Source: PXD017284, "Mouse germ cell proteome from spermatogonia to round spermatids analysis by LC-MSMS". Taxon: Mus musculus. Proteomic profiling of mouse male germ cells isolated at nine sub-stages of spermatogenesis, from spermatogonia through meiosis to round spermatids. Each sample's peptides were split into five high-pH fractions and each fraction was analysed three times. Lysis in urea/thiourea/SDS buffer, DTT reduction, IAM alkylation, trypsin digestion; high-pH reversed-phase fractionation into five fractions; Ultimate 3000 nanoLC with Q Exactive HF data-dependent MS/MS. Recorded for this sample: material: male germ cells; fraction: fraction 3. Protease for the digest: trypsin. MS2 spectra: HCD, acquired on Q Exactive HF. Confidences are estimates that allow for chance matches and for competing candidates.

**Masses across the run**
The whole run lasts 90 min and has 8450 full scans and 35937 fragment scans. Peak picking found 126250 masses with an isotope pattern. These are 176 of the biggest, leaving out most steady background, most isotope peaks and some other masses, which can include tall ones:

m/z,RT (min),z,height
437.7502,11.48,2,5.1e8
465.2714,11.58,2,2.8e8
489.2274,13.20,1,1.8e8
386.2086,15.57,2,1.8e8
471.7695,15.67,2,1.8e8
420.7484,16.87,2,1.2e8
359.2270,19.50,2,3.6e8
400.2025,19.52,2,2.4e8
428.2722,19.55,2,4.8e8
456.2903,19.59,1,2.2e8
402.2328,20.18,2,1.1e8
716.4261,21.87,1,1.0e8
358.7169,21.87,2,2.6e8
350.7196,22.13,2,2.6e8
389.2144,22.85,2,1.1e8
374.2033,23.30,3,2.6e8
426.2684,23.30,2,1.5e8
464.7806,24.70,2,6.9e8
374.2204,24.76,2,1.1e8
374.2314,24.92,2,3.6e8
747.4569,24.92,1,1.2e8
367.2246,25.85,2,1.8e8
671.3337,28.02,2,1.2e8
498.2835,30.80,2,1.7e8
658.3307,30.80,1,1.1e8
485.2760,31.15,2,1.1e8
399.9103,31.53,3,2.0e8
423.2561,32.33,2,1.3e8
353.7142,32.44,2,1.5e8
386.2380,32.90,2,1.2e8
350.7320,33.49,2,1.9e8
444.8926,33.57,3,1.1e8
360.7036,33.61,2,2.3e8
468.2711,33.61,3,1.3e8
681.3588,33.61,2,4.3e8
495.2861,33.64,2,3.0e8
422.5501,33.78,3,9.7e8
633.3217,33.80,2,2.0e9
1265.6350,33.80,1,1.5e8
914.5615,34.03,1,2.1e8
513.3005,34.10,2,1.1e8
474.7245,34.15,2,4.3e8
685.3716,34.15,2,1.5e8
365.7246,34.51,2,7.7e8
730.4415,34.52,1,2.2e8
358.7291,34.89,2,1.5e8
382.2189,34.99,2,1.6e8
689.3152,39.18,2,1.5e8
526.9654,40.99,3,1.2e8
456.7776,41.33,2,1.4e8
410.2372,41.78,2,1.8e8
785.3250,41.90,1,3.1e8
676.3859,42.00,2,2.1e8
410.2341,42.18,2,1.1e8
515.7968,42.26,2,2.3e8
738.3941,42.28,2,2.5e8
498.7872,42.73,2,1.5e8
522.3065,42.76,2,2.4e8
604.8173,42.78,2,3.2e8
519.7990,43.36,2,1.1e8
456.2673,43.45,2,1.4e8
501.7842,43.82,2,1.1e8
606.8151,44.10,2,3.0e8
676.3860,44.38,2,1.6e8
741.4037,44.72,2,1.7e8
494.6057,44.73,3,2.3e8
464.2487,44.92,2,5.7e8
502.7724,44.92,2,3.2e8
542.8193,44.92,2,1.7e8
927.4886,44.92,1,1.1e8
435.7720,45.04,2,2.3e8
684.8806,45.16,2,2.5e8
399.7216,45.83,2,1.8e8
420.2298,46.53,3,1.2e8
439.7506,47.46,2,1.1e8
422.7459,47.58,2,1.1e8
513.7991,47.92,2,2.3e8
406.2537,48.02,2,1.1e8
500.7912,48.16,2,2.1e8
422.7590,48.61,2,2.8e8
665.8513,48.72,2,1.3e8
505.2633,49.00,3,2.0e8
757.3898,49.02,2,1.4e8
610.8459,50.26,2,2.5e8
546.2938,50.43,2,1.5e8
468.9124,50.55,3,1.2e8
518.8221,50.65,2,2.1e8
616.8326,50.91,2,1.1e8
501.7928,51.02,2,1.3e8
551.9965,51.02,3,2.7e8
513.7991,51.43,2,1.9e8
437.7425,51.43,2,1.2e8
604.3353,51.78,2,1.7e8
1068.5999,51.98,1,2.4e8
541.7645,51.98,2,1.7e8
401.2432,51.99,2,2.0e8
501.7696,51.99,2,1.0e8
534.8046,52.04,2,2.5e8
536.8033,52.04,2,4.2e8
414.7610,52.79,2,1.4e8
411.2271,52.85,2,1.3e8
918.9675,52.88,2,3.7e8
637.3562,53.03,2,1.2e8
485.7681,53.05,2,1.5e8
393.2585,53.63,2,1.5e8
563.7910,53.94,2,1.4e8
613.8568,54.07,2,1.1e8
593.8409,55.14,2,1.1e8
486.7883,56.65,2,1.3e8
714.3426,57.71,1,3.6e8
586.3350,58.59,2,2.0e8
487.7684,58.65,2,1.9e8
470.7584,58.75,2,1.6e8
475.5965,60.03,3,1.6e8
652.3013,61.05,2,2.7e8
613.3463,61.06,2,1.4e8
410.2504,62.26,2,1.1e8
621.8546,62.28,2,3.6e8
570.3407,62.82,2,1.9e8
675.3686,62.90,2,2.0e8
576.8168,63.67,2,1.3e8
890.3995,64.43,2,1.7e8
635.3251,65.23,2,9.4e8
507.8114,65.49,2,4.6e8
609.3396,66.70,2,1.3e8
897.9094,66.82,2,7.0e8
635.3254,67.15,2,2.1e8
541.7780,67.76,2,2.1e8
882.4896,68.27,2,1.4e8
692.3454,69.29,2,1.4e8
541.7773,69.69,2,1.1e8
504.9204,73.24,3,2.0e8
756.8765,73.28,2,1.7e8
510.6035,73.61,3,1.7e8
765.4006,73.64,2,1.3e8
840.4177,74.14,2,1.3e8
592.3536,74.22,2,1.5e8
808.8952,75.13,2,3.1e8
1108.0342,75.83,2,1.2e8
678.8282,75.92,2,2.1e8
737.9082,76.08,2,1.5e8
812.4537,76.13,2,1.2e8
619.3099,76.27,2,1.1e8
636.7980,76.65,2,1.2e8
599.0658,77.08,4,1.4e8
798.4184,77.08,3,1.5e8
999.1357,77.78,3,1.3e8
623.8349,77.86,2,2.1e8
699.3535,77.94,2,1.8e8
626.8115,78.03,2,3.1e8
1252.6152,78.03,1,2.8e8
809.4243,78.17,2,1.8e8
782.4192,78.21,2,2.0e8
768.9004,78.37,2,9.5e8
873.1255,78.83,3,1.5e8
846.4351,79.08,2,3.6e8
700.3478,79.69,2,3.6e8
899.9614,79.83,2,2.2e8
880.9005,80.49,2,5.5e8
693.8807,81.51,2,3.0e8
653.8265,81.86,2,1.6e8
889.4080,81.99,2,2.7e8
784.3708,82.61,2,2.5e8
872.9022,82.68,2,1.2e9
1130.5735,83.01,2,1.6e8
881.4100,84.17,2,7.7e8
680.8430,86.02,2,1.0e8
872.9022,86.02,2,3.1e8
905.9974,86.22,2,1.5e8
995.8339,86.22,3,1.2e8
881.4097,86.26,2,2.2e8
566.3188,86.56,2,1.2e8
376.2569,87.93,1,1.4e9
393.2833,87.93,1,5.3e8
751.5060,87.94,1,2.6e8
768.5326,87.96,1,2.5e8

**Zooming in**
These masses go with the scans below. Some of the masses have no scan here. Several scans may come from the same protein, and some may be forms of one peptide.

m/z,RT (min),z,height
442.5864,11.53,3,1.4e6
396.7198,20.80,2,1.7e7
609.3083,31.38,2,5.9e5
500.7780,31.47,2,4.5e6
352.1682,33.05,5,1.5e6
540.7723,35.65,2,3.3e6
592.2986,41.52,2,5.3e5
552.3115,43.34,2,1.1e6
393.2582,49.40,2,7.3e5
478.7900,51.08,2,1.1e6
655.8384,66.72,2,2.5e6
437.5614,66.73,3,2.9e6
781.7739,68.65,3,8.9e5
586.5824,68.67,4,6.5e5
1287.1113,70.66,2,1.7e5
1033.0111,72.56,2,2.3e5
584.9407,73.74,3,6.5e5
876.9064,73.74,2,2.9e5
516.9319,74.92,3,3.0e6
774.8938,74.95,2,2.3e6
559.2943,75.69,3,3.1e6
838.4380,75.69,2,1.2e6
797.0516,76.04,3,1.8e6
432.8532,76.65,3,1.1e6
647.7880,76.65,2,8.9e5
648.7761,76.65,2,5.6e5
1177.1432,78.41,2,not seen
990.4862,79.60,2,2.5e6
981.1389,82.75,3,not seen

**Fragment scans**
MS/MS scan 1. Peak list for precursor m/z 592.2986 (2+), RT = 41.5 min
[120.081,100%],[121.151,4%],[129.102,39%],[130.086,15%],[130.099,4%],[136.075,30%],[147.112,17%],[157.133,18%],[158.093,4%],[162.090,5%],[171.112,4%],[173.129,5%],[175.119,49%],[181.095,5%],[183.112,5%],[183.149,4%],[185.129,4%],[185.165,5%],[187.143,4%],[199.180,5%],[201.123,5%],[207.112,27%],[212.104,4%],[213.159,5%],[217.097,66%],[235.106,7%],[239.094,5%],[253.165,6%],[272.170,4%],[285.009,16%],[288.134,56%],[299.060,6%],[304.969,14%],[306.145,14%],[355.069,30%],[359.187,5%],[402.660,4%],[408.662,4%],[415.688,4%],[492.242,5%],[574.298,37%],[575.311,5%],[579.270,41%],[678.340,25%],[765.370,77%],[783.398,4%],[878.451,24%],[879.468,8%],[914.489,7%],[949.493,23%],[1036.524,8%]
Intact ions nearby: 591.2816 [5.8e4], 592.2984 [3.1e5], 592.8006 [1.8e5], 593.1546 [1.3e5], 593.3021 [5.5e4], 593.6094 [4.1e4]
Interpreted peaks:
120.081  immonium F
157.133  int. AL-CO
158.093  y1-NH3
173.129  int. LS-CO
175.119  y1
183.112  int. LS-H2O
185.129  int. AL
201.123  int. LS
207.112  a2
217.097  b2-H2O
235.106  b2
288.134  b3-H2O
306.145  b3
492.242  y4
579.270  y5
678.340  y6
765.370  y7
878.451  y8
949.493  y9
1036.524  y10
Call: FSALSVSSTER
Confidence: 0.99
Source protein: Scm polycomb group protein like 2 (Scml2, B1AVB2)

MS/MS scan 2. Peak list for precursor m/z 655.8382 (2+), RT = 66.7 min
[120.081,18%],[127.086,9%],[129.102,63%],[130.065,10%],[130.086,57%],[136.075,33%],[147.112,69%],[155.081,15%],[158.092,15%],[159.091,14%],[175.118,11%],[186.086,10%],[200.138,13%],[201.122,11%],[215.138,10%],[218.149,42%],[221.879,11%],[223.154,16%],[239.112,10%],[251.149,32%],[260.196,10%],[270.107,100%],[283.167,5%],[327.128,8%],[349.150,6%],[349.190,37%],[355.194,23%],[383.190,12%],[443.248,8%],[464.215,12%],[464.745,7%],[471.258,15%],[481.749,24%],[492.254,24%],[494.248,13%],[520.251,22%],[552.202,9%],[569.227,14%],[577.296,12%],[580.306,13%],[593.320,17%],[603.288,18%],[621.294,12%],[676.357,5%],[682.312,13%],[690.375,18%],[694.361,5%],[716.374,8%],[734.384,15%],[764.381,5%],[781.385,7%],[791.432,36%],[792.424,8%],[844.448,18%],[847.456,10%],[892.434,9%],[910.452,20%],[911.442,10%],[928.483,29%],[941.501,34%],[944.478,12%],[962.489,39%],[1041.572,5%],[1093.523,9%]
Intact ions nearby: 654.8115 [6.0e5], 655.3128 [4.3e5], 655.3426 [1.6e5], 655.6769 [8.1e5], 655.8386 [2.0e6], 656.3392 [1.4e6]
Interpreted peaks:
127.086  a2
129.102  y1-H2O
130.086  y1-NH3
147.112  y1
155.081  b2
200.138  y2-H2O
201.122  y2-NH3
215.138  int. TL
218.149  y2
223.154  int. LH-CO
239.112  int. HT
251.149  int. LH
270.107  b3
349.190  y3
355.194  a4
383.190  b4
443.248  int. TLLD
464.215  y4
464.745  y8²⁺
481.749  b9²⁺
492.254  a5
520.251  b5
577.296  y5
603.288  b6-H2O
621.294  b6
690.375  y6
716.374  b7-H2O
734.384  b7
791.432  y7
847.456  b8
911.442  y8-NH3
928.483  y8
944.478  b9-H2O
962.489  b9
1041.572  y9
1093.523  b10
Call: PGDLHTLLDMAK
Confidence: 0.99
Source protein: Pre-rRNA-processing protein TSR1 homolog (Tsr1, Q5SWD9)

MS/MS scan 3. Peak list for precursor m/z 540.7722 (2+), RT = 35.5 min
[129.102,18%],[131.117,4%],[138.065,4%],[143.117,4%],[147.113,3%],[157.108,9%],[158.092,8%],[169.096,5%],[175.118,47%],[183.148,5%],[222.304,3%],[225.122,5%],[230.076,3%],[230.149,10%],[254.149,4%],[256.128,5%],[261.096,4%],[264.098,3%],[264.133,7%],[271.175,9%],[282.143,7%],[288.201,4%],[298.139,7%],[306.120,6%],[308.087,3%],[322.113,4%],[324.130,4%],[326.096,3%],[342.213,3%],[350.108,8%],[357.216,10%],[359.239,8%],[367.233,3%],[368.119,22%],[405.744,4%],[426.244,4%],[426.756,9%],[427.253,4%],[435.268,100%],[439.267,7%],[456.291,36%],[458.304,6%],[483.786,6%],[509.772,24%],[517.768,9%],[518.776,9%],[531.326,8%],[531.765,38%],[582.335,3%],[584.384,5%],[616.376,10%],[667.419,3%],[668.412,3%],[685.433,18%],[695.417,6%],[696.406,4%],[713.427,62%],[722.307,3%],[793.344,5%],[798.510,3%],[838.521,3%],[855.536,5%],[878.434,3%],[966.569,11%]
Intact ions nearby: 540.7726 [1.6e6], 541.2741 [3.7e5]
Interpreted peaks:
157.108  y1-H2O
158.092  y1-NH3
175.118  y1
271.175  y2-NH3
288.201  y2
342.213  y3-NH3
359.239  y3
531.765  p-H2O²⁺
722.307  b6
793.344  b7
Call: RDFSSEAIR
Confidence: 0.45
Source protein: HERV-H LTR-associating 1 (Hhla1, A0A5F8MPU0), if the peptide is right

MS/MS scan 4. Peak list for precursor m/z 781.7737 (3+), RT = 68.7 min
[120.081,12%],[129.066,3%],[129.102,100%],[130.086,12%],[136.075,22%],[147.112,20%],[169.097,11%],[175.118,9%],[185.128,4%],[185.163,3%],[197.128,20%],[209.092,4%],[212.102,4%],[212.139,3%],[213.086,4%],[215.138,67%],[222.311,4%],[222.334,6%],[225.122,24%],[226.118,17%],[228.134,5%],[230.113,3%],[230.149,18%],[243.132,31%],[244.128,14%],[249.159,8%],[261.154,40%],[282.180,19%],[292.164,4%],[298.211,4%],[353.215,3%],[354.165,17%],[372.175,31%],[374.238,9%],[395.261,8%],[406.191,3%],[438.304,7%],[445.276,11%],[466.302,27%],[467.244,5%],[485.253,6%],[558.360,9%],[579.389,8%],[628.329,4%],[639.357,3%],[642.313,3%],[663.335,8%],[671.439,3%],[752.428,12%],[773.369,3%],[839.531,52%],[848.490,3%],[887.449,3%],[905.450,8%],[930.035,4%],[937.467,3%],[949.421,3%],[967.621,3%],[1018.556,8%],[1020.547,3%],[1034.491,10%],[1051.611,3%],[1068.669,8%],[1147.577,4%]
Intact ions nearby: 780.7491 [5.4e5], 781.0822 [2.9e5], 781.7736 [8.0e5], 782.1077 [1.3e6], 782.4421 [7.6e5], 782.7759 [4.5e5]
Interpreted peaks:
129.102  y1-H2O
130.086  y1-NH3
136.075  immonium Y
147.112  y1
169.097  int. PA
185.128  int. AL
212.102  int. QT-H2O
212.139  int. TK-H2O
215.138  a2
225.122  b2-H2O
228.134  int. IN
230.113  int. QT
230.149  int. TK
243.132  b2
244.128  y2-NH3
261.154  y2
282.180  int. PAL
292.164  int. YK
298.211  int. ALL
354.165  b3-H2O
372.175  b3
374.238  y3
395.261  int. PALL
445.276  y4
466.302  int. PALLA
467.244  b4-H2O
485.253  b4
558.360  y5
671.439  y6
839.531  y8
848.490  y15²⁺
887.449  b7-H2O
905.450  b7
930.035  y16²⁺
967.621  y9
1034.491  b8
1068.669  y10
1147.577  b9
Call: ELELYKEELQTKPALLAINK
Confidence: 0.99
Source protein: GTP-binding protein 10 (Gtpbp10, Q8K013)

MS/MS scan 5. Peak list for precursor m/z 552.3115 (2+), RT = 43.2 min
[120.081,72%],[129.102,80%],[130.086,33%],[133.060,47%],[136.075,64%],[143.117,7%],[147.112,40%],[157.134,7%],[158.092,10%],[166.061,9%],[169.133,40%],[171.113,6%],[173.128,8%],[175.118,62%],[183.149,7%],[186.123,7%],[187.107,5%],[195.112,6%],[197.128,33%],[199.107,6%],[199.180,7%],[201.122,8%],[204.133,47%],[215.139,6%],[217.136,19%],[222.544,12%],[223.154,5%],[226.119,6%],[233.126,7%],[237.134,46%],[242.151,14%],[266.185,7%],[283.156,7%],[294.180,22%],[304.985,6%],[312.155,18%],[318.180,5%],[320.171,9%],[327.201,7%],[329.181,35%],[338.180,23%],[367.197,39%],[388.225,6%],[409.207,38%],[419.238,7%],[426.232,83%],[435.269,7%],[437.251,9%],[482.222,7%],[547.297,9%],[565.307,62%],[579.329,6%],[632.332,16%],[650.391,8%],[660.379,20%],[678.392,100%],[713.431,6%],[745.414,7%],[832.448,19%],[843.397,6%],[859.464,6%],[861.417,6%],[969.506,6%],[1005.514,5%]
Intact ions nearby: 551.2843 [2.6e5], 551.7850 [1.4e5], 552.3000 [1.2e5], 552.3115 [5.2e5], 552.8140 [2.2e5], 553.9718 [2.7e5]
Interpreted peaks:
133.060  y1
237.134  b2
283.156  b5²⁺
294.180  int. PPV
312.155  y3-NH3
320.171  b3-H2O
329.181  y3
338.180  b3
388.225  b7²⁺
409.207  y4-NH3
419.238  b4-H2O
426.232  y4
437.251  b4
547.297  b5-H2O
565.307  b5
660.379  b6-H2O
678.392  b6
Call: VHTVQLPPVN
Confidence: 0.99
Source protein: Scm polycomb group protein like 2 (Scml2, B1AVB2)

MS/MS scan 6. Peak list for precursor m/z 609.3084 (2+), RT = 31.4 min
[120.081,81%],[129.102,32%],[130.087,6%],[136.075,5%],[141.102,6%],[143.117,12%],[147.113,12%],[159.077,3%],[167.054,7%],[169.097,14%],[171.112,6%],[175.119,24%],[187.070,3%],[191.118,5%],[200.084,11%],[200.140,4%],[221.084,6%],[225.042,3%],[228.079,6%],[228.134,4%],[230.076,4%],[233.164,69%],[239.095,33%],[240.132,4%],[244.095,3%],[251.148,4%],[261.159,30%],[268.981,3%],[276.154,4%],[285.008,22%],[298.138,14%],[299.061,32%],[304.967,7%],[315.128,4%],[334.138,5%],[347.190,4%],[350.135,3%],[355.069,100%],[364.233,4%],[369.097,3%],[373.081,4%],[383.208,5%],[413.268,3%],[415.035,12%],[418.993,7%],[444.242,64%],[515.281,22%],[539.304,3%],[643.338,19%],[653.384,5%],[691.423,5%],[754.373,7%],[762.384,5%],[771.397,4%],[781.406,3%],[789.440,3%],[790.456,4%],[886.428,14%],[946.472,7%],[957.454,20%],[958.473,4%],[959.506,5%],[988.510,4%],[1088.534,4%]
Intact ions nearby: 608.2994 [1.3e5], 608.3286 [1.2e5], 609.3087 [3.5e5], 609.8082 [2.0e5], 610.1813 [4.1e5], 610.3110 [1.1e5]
Interpreted peaks:
120.081  immonium F
129.102  y1-H2O
130.087  y1-NH3
141.102  int. AP-CO
147.113  y1
159.077  int. AD-CO
169.097  int. AP
187.070  int. AD
233.164  a2
240.132  int. AAP
261.159  b2
276.154  y2
298.138  int. PAE
315.128  int. ADQ
334.138  int. FAD
347.190  y3
444.242  y4
515.281  y5
643.338  y7
754.373  y8-NH3
771.397  y8
886.428  y9
957.454  y10
Call: LFADQGAAPAEK
Confidence: 0.99
Source protein: a variant or close relative of Scm polycomb group protein like 2 (Scml2, B1AVB2)

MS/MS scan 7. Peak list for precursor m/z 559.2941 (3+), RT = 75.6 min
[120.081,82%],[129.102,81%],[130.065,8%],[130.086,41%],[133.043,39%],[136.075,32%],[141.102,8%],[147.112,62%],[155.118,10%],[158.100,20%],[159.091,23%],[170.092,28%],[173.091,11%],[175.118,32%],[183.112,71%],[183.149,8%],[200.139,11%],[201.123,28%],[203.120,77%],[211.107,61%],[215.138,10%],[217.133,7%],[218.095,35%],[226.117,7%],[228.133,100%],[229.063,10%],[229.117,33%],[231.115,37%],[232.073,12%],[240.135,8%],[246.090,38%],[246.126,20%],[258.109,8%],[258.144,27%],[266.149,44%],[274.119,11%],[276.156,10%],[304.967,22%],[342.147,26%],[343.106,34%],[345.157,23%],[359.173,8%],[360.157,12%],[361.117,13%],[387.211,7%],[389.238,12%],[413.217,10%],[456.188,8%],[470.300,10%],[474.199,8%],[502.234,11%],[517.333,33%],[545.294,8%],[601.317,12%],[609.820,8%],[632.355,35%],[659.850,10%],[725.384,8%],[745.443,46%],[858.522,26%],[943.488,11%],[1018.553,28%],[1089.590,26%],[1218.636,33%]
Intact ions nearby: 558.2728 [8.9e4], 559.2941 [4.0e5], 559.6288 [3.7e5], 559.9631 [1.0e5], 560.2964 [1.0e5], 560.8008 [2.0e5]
Interpreted peaks:
129.102  y1-H2O
130.086  y1-NH3
133.043  immonium C(cam)
147.112  y1
200.139  a2
211.107  b2-NH3
228.133  b2
258.144  y2-H2O
276.156  y2
342.147  b3-NH3
343.106  int. EAC[Carbamidomethyl]-H2O
345.157  int. NMV
359.173  b3
360.157  int. MVE
361.117  int. EAC[Carbamidomethyl]
389.238  y3
474.199  int. NMVE
502.234  int. C[Carbamidomethyl]LLD
517.333  y4
545.294  y9²⁺
609.820  y10²⁺
632.355  y5
745.443  y6
858.522  y7
1018.553  y8
1089.590  y9
1218.636  y10
Call: LNMVEAC[Carbamidomethyl]LLDKLEK
Confidence: 0.99
Source protein: Gamma-interferon-inducible lysosomal thiol reductase (Ifi30, Q9ESY9)

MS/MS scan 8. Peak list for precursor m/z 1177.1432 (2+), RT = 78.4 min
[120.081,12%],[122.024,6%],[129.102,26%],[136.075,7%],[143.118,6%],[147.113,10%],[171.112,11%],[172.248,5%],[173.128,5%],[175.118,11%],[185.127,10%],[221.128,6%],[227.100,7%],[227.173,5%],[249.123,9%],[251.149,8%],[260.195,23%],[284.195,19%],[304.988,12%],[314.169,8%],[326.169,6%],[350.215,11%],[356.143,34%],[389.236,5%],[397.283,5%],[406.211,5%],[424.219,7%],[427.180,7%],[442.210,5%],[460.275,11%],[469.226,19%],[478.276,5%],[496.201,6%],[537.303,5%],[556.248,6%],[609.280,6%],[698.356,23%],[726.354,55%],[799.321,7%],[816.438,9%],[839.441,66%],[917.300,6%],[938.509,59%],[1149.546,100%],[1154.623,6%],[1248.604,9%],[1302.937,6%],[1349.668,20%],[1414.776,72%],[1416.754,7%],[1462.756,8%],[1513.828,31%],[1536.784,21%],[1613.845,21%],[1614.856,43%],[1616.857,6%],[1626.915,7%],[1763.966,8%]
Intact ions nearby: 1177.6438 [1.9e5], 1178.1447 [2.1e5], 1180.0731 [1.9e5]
Interpreted peaks:
120.081  immonium F
129.102  y1-H2O
143.118  int. GI-CO
147.113  y1
171.112  int. GI
185.127  b2
251.149  int. HI
260.195  y2
314.169  b3
350.215  int. HIV
389.236  y3
460.275  y4
478.276  int. QHIV
698.356  a6
726.354  b6
816.438  y8
839.441  b7
938.509  b8
1414.776  y14
1513.828  y15
1626.915  y16
1763.966  y17
Call: ALEFQHIVPISTVTGEGIAELK with an M+1 precursor
Confidence: 0.99
Source protein: GTP-binding protein 10 (Gtpbp10, Q8K013)

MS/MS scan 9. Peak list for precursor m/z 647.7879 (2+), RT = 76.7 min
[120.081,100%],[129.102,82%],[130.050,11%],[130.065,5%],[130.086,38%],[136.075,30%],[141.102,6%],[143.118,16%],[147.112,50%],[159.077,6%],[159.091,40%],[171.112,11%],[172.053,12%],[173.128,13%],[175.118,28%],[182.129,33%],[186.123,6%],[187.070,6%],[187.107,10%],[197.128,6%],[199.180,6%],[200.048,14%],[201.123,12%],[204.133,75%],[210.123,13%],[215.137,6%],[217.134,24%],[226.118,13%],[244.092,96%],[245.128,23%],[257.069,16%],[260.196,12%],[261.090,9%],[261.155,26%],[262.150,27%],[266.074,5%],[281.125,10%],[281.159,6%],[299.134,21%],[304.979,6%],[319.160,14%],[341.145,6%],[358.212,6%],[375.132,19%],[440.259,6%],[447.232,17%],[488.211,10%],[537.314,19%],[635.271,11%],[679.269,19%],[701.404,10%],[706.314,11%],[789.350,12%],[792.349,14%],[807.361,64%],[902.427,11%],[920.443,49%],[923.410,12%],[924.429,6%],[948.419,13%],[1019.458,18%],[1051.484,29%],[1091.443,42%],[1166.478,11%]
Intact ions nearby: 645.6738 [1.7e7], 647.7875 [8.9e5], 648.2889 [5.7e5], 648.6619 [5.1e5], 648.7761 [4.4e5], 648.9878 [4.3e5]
Interpreted peaks:
120.081  immonium F
129.102  y1-H2O
130.086  y1-NH3
147.112  y1
159.077  int. GE-CO
186.123  y2-H2O
187.070  int. GE
187.107  y2-NH3
197.128  int. IT-H2O
204.133  y2
215.137  int. IT
244.092  b3
261.090  int. EM
341.145  y3
375.132  b4
488.211  b5
635.271  y5
706.314  y6
789.350  b8-H2O
807.361  b8
902.427  y8-H2O
920.443  y8
1051.484  y9
1091.443  b10
Call: GGEMITAFFDGK plus a sodium ion in place of a proton (+21.982 Da), site not determined
Confidence: 0.90
Source protein: Scm polycomb group protein like 2 (Scml2, B1AVB2)

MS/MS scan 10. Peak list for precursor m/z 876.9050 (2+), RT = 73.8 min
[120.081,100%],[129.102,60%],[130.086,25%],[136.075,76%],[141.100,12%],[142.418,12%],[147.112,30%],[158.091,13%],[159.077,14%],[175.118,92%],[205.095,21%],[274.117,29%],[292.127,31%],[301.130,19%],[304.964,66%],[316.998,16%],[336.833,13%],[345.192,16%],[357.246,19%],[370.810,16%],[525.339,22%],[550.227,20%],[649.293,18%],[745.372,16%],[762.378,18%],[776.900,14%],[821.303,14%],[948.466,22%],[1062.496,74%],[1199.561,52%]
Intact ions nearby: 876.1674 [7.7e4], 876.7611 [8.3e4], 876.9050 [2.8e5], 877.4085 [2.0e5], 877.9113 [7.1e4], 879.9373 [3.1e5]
Interpreted peaks:
120.081  immonium F
136.075  immonium Y
158.091  y1-NH3
175.118  y1
205.095  b2
274.117  b3-H2O
292.127  b3
301.130  int. YH
550.227  y4
649.293  y5
762.378  y6
1062.496  y8
1199.561  y9
Call: FGSVYHNWLVEMDR
Confidence: 0.99
Source protein: X-linked lymphocyte-regulated protein 5C (Xlr5c, Q9JJR2)

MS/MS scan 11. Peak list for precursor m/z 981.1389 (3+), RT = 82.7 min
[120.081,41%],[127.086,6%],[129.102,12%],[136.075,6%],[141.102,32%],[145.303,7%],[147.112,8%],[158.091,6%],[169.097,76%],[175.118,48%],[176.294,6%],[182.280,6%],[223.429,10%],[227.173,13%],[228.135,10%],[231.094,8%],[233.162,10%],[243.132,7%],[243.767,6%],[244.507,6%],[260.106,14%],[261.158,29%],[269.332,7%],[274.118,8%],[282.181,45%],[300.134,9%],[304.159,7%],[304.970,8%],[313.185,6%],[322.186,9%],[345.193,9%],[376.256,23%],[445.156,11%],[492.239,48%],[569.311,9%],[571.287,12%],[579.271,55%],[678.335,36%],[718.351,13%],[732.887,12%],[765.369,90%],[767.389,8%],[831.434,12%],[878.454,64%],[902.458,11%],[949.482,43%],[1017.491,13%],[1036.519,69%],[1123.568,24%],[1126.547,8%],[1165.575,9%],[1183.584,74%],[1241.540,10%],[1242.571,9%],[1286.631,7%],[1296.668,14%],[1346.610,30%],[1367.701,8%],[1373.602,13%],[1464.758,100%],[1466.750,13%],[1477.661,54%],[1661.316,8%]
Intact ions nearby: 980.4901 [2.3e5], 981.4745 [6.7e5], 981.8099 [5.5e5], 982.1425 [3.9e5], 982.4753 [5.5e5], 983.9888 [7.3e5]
Compared with scan 1, this peptide measures about 1757.81 Da heavier. The peaks in common include that scan's y1, y4, y5, y6, y7, y8, y9 and y10.
Interpreted peaks:
120.081  immonium F
141.102  int. PA-CO
158.091  y1-NH3
169.097  int. PA
175.118  y1
231.094  int. TE
233.162  int. FL-CO
261.158  int. FL
282.181  int. PAL
300.134  int. AMP
304.159  y2
445.156  int. ADEE
492.239  y4
571.287  b5
579.271  y5
678.335  y6
718.351  b6
732.887  y14²⁺
765.369  y7
831.434  b7
878.454  y8
902.458  b8
949.482  y9
1017.491  b9
1036.519  y10
1165.575  y11-H2O
1183.584  y11
1296.668  y12
1346.610  b12
1367.701  y13
1464.758  y14
1477.661  b13
Call: KDQAQFLADEEAMPALFSALSVSSTER
Confidence: 0.99
Source protein: Scm polycomb group protein like 2 (Scml2, B1AVB2)

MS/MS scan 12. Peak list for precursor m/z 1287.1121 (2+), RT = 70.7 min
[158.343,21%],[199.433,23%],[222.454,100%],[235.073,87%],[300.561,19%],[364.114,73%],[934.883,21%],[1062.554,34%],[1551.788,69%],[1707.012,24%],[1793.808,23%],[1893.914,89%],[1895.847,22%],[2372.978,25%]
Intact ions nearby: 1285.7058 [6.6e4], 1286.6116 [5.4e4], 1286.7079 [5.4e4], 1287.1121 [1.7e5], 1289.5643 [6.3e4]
Interpreted peaks:
235.073  b2
364.114  b3
1062.554  y9
1551.788  y13
1893.914  y17
Call: M[Oxidation]SEITTPSSAPYTQPLSSNEIFR with an M+1 precursor
Confidence: 0.60
Source protein: DNA-directed RNA polymerase III subunit RPC3 (Polr3c, Q9D483), if the peptide is right

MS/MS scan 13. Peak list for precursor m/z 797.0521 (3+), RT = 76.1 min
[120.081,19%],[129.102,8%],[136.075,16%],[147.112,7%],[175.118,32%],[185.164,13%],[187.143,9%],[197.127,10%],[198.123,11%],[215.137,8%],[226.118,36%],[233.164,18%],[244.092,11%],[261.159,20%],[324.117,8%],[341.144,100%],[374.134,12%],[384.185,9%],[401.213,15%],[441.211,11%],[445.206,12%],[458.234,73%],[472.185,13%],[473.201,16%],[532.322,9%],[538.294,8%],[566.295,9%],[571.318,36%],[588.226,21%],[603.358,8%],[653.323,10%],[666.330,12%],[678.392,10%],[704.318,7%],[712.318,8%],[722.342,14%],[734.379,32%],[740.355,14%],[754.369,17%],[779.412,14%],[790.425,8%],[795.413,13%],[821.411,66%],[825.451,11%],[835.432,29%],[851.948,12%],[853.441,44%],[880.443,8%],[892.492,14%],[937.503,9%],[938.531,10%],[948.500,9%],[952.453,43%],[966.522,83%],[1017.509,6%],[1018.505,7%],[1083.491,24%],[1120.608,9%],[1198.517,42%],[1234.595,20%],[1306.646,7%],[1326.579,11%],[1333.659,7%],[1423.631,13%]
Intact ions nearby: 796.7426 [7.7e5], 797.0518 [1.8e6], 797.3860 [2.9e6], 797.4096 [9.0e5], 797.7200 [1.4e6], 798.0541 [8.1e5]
Interpreted peaks:
136.075  immonium Y
175.118  y1
185.164  a2
198.123  int. PQ-CO
226.118  int. PQ
244.092  int. QD
341.144  int. PQD
384.185  y3-NH3
401.213  y3
441.211  y4-NH3
458.234  y4
472.185  int. PQDM
538.294  a5
566.295  b5
571.318  y5
653.323  b6
712.318  y12²⁺
722.342  b7-H2O
734.379  y6
740.355  b7
821.411  y7
835.432  b8-H2O
853.441  b8
938.531  a9
952.453  y8
966.522  b9
1083.491  y9
1198.517  y10
1326.579  y11
1423.631  y12
Call: VISEHSSLLPQDMMSYIGPER
Confidence: 0.99
Source protein: GPI-anchor transamidase component PIGS (Pigs, Q6PD26)

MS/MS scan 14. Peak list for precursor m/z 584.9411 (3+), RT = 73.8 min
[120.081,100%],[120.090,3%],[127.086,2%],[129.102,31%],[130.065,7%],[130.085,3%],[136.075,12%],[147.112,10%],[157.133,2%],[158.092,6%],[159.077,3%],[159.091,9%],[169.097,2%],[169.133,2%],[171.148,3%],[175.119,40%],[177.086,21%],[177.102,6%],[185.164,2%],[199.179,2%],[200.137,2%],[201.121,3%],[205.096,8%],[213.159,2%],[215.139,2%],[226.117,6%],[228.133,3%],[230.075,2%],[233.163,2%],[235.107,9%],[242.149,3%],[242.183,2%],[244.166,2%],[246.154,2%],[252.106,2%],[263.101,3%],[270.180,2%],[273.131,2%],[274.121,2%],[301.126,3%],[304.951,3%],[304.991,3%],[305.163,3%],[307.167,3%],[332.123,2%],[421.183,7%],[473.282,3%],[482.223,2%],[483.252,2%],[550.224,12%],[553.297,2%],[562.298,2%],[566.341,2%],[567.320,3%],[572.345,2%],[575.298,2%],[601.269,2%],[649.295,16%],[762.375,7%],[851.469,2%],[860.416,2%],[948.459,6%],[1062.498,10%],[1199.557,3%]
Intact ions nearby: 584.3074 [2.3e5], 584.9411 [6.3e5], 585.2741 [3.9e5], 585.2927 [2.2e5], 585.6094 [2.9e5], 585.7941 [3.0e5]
Same neutral mass as scan 10, in a different charge state and at about the same time. Recurring here: scan 10's b2, y1, y4, y5, y6, y8 and y9.
Interpreted peaks:
120.081  immonium F
136.075  immonium Y
158.092  y1-NH3
159.091  immonium W
175.119  y1
177.102  a2
185.164  int. LV-CO
205.096  b2
213.159  int. LV
252.106  int. HN
273.131  int. YH-CO
274.121  b3-H2O
301.126  int. YH
421.183  y3
550.224  y4
649.295  y5
762.375  y6
948.459  y7
1062.498  y8
1199.557  y9
Call: FGSVYHNWLVEMDR
Confidence: 0.99
Source protein: X-linked lymphocyte-regulated protein 5C (Xlr5c, Q9JJR2)

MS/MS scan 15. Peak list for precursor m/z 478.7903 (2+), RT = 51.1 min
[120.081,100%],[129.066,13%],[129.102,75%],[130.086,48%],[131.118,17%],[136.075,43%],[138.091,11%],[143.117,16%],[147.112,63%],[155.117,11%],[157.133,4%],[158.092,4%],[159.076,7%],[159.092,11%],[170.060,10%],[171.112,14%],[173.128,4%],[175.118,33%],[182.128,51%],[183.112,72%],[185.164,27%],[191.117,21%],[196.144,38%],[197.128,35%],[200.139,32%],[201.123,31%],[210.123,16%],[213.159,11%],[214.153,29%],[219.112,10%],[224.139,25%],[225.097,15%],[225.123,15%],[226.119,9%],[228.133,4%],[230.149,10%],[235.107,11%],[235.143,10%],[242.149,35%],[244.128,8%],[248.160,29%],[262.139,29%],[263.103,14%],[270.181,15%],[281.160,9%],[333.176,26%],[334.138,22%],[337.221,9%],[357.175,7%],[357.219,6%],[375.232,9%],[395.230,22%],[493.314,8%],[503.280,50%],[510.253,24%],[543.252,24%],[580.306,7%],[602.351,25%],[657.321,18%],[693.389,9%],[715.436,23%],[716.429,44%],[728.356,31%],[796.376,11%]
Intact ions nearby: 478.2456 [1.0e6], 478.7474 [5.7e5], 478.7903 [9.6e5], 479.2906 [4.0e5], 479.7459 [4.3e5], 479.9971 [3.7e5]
Interpreted peaks:
129.102  y1-H2O
130.086  y1-NH3
147.112  y1
214.153  a2
224.139  b2-H2O
225.123  b2-NH3
242.149  b2
244.128  y2-H2O
262.139  y2
270.181  int. LVG
333.176  y3
337.221  b3-H2O
357.175  int. GLAD
493.314  b5-H2O
503.280  y5
602.351  y6
715.436  y7
Call: QLLVGLADK
Confidence: 0.99
Source protein: Sorting nexin-30 (Snx30, Q8CE50)

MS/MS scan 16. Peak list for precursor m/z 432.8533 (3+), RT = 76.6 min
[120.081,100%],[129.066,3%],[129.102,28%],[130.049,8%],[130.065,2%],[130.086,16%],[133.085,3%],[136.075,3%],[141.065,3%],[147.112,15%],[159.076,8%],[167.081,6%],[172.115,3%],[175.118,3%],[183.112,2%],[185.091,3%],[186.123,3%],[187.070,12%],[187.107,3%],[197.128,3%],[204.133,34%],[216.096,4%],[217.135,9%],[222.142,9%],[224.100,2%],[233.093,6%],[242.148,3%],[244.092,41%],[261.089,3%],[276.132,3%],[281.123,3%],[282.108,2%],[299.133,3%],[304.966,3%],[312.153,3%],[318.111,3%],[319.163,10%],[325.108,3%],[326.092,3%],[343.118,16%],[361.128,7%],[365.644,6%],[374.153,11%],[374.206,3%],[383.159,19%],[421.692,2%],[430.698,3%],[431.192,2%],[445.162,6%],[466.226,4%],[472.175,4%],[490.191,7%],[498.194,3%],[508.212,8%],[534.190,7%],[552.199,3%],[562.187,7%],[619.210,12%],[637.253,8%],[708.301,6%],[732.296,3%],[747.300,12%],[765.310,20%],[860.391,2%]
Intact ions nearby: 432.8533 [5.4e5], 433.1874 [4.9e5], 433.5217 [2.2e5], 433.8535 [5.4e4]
Against scan 9, the neutral mass is about 1.98 Da heavier. The peaks in common include scan 9's b3, y1 and y2. Shifted by that mass: that scan's y3 to 343.118, y5 to 637.253.
Interpreted peaks:
120.081  immonium F
129.102  y1-H2O
130.086  y1-NH3
147.112  y1
159.076  int. GE-CO
186.123  y2-H2O
187.070  int. GE
187.107  y2-NH3
204.133  y2
216.096  a3
233.093  int. EM-CO
244.092  b3
261.089  int. EM
318.111  int. GEM
325.108  y3-H2O
326.092  y3-NH3
343.118  y3
431.192  int. GEMI
472.175  y4-H2O
490.191  y4
637.253  y5
Call: GGEMITAFFDGK plus an aluminium ion in place of three protons (+23.958 Da), site not determined
Confidence: 0.90
Source protein: Scm polycomb group protein like 2 (Scml2, B1AVB2)

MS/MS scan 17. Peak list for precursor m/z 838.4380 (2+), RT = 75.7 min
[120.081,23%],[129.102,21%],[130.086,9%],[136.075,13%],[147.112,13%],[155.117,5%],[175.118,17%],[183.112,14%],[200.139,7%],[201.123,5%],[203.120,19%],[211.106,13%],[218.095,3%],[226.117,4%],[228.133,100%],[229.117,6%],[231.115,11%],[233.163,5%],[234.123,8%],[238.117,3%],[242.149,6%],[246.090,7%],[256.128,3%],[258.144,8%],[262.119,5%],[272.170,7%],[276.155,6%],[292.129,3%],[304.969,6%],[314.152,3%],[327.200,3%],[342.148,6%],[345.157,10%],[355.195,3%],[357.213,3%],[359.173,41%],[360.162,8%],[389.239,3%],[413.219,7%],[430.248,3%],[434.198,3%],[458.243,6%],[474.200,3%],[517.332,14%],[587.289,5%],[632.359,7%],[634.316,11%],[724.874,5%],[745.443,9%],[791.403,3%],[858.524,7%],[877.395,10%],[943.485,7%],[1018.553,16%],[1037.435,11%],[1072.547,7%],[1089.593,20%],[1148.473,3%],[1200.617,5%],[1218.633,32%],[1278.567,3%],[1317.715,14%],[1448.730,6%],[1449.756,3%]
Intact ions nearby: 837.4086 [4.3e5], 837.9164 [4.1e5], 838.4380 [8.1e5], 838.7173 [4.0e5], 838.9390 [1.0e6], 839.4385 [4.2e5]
The same neutral mass as scan 7, in a different charge state and at about the same time. Recurring here: scan 7's y3, y4, y5, y6, y7, y8, y9 and y10.
Interpreted peaks:
129.102  y1-H2O
130.086  y1-NH3
147.112  y1
200.139  a2
201.123  int. VE-CO
203.120  int. MV-CO
211.106  b2-NH3
218.095  int. NM-CO
228.133  b2
229.117  int. VE
231.115  int. MV
246.090  int. NM
258.144  y2-H2O
276.155  y2
342.148  b3-NH3
345.157  int. NMV
357.213  int. LDK
359.173  b3
389.239  y3
430.248  a4
458.243  b4
474.200  int. NMVE
517.332  y4
587.289  b5
632.359  y5
724.874  y12²⁺
745.443  y6
858.524  y7
1018.553  y8
1089.593  y9
1200.617  y10-H2O
1218.633  y10
1317.715  y11
1448.730  y12
Call: LNMVEAC[Carbamidomethyl]LLDKLEK
Confidence: 0.99
Source protein: Gamma-interferon-inducible lysosomal thiol reductase (Ifi30, Q9ESY9)

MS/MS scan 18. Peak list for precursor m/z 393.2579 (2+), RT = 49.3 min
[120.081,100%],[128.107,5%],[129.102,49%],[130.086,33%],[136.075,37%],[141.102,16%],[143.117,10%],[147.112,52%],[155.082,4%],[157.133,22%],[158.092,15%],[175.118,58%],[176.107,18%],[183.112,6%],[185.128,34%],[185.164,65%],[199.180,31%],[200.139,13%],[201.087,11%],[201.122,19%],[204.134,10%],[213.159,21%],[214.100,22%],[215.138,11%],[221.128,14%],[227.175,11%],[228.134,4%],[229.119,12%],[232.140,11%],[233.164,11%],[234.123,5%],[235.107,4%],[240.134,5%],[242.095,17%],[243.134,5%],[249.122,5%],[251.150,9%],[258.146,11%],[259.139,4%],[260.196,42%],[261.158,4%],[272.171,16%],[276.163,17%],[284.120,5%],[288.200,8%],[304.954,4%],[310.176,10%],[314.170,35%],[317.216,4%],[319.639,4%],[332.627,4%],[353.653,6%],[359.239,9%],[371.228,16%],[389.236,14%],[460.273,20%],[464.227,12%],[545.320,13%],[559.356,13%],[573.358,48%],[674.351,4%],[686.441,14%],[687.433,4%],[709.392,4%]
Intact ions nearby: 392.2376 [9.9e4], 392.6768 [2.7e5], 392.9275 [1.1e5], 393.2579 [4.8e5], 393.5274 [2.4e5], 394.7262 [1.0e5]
Interpreted peaks:
129.102  y1-H2O
130.086  y1-NH3
147.112  y1
185.164  a2
213.159  b2
260.196  y2
314.170  int. LAE
371.228  y3-H2O
389.236  y3
460.273  y4
573.358  y5
686.441  y6
Call: VLLAELK
Confidence: 0.95
Source protein: Protein kinase C delta type (Prkcd, P28867) (or a close relative)

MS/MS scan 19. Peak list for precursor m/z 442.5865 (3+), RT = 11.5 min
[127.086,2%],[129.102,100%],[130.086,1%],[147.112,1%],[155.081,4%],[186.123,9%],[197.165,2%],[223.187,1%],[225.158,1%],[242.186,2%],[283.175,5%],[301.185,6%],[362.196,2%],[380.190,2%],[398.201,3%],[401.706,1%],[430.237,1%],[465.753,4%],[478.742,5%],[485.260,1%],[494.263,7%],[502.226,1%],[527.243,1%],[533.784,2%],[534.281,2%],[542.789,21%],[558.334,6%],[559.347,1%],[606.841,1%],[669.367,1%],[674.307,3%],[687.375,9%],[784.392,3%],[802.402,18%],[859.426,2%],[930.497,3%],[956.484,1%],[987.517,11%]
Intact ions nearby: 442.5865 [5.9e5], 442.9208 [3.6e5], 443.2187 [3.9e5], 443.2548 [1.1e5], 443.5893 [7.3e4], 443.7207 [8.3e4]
Interpreted peaks:
127.086  int. PG-CO
129.102  y1-H2O
130.086  y1-NH3
147.112  y1
155.081  int. PG
186.123  y2-H2O
225.158  b2-NH3
242.186  b2
283.175  y3-H2O
301.185  y3
362.196  y10³⁺
398.201  int. PGKD
401.706  y7²⁺
465.753  y8²⁺
485.260  y9-H2O²⁺
494.263  y9²⁺
502.226  int. DETR
527.243  int. PGKDE
533.784  y10-H2O²⁺
534.281  y10-NH3²⁺
542.789  y10²⁺
558.334  y5
606.841  y11²⁺
669.367  y6-H2O
687.375  y6
784.392  y7-H2O
802.402  y7
930.497  y8
987.517  y9
Call: IKPGKDETRPGK
Confidence: 0.99
Source protein: Scm polycomb group protein like 2 (Scml2, B1AVB2)

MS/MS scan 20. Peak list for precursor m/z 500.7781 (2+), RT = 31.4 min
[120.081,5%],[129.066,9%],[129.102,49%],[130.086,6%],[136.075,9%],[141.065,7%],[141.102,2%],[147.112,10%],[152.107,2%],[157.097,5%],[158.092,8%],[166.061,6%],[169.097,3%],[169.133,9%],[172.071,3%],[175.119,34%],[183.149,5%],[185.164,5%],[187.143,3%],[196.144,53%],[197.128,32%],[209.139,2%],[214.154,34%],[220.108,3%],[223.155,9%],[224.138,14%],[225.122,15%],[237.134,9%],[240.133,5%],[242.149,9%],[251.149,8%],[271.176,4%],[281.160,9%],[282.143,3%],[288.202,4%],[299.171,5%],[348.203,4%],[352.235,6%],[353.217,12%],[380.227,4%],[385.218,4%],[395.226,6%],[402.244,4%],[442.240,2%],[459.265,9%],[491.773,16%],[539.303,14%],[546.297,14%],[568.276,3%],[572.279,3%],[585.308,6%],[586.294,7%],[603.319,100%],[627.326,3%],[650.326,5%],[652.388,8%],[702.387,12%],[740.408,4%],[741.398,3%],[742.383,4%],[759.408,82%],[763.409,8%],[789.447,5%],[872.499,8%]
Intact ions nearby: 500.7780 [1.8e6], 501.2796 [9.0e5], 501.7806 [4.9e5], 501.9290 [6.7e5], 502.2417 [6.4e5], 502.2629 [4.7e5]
Interpreted peaks:
129.102  int. GV-CO
157.097  int. GV
158.092  y1-NH3
172.071  int. GN
175.119  y1
214.154  a2
224.138  b2-H2O
225.122  b2-NH3
242.149  b2
271.176  a3
281.160  b3-H2O
282.143  b3-NH3
288.202  y2
299.171  b3
380.227  b4-H2O
385.218  y3-NH3
402.244  y3
442.240  y4-NH3
459.265  y4
491.773  p-H2O²⁺
546.297  y5
585.308  y6-H2O
586.294  y6-NH3
603.319  y6
702.387  y7
741.398  y8-H2O
742.383  y8-NH3
759.408  y8
872.499  y9
Call: QLGVGSGNLR
Confidence: 0.99
Source protein: Prolyl-tRNA synthetase associated domain-containing protein 1 (Prorsd1, Q9D820)

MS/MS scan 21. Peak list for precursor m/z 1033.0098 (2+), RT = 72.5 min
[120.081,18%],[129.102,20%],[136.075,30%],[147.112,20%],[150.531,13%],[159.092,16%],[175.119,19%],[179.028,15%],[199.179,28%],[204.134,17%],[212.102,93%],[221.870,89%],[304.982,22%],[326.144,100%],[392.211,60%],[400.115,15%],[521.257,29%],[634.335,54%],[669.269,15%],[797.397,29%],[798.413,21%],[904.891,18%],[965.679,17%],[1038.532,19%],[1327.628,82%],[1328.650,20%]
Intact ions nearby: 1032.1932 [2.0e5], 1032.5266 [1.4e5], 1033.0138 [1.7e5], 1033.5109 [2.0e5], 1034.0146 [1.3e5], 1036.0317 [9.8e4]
Interpreted peaks:
129.102  y1-H2O
136.075  immonium Y
147.112  y1
159.092  immonium W
199.179  a2
204.134  y2
212.102  int. PN
326.144  int. PNN
392.211  y4
521.257  y5
634.335  y6
797.397  y7
1038.532  y9
1327.628  y12
Call: LLPNNWSSDQLYLESTGK
Confidence: 0.90
Source protein: 2-phosphoxylose phosphatase 1 (Pxylp1, Q8BHA9)

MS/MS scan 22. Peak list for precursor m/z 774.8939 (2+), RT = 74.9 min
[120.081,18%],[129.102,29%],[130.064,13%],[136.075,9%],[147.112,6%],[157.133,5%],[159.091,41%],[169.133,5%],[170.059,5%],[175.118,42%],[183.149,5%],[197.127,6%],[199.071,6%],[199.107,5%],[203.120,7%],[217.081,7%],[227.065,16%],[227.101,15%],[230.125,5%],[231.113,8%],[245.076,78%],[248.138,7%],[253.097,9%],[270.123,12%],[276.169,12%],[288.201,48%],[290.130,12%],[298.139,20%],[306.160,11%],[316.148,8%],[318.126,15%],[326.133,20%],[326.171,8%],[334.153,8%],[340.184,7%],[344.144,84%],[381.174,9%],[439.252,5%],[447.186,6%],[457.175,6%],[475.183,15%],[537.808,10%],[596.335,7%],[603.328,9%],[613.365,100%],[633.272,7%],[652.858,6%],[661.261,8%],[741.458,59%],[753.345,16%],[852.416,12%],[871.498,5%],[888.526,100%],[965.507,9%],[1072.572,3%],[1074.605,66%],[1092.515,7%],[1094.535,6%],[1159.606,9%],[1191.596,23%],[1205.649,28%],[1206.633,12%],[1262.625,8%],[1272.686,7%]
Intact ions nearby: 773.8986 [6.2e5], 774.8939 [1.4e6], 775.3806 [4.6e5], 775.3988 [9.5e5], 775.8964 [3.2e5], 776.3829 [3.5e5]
Interpreted peaks:
120.081  immonium F
159.091  immonium W
169.133  int. PV-CO
175.118  y1
197.127  int. PV
217.081  a2
227.065  b2-H2O
245.076  b2
276.169  int. FK
288.201  y2
290.130  int. MW-CO
306.160  int. WF-CO
316.148  a3
318.126  int. MW
326.133  b3-H2O
326.171  int. PVE
334.153  int. WF
344.144  b3
439.252  int. PVEL
447.186  a4
457.175  b4-H2O
475.183  b4
537.808  y8²⁺
596.335  y5-NH3
603.328  y9²⁺
613.365  y5
633.272  a5
652.858  y10²⁺
661.261  b5
741.458  y6
871.498  y7-NH3
888.526  y7
1074.605  y8
1205.649  y9
Call: EDVMWFKPVELR
Confidence: 0.99
Source protein: Pre-rRNA-processing protein TSR1 homolog (Tsr1, Q5SWD9)
Probable second peptide in the scan: WTAPELVTSFQDR, 2+, precursor 775.38. Ions: y6 753.345, y7 852.416, y8 965.507, y10 1191.596, y11 1262.625

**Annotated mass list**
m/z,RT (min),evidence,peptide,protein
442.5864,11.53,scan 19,IKPGKDETRPGK,Scml2
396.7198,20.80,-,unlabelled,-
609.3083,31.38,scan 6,LFADQGAAPAEK,a variant or close relative of Scml2
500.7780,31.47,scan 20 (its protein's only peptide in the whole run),QLGVGSGNLR,Prorsd1 (rests on one peptide)
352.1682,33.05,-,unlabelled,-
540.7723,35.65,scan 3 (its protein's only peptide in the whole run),RDFSSEAIR (only a guess),"Hhla1, if the peptide is right (rests on one peptide)"
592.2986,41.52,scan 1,FSALSVSSTER,Scml2
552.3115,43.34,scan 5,VHTVQLPPVN,Scml2
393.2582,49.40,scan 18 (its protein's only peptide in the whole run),VLLAELK,Prkcd (or a close relative) (rests on one peptide)
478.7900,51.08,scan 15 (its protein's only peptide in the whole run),QLLVGLADK,Snx30 (rests on one peptide)
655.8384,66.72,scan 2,PGDLHTLLDMAK,Tsr1
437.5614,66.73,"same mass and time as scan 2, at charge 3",PGDLHTLLDMAK,Tsr1
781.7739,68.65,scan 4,ELELYKEELQTKPALLAINK,Gtpbp10
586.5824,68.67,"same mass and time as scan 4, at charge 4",ELELYKEELQTKPALLAINK,Gtpbp10
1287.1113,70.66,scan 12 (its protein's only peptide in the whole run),M[Oxidation]SEITTPSSAPYTQPLSSNEIFR with an M+1 precursor (uncertain),"Polr3c, if the peptide is right (rests on one peptide)"
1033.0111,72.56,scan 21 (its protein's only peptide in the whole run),LLPNNWSSDQLYLESTGK,Pxylp1 (rests on one peptide)
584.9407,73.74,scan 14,FGSVYHNWLVEMDR,Xlr5c
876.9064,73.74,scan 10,FGSVYHNWLVEMDR,Xlr5c
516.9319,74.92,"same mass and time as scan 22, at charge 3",EDVMWFKPVELR,Tsr1
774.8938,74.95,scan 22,EDVMWFKPVELR,Tsr1
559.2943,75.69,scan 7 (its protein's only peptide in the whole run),LNMVEAC[Carbamidomethyl]LLDKLEK,Ifi30 (rests on one peptide)
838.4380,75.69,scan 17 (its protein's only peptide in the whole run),LNMVEAC[Carbamidomethyl]LLDKLEK,Ifi30 (rests on one peptide)
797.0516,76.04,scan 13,VISEHSSLLPQDMMSYIGPER,Pigs
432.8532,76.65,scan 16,GGEMITAFFDGK with an aluminium ion in place of three protons (+23.958 Da) (unlocalised),Scml2
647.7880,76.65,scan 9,"GGEMITAFFDGK plus a sodium ion in place of a proton (+21.982 Da), site not determined",Scml2
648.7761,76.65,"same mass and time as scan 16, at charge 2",GGEMITAFFDGK with an aluminium ion in place of three protons (+23.958 Da); the site is not settled,Scml2
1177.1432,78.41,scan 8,ALEFQHIVPISTVTGEGIAELK with an M+1 precursor,Gtpbp10
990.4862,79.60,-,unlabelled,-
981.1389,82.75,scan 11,KDQAQFLADEEAMPALFSALSVSSTER,Scml2

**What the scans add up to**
- Scans 1, 5, 6, 9, 11, 16 and 19: 6 peptides of Scm polycomb group protein like 2 (Scml2, B1AVB2) or of its close relatives.
- Scans 2 and 22: 2 peptides of Pre-rRNA-processing protein TSR1 homolog (Tsr1, Q5SWD9). These scans cover residues 140-151 and 720-731 of its 803 residues.
- Scans 4 and 8: 2 peptides of GTP-binding protein 10 (Gtpbp10, Q8K013). These scans cover residues 260-279 and 315-336 of its 366 residues.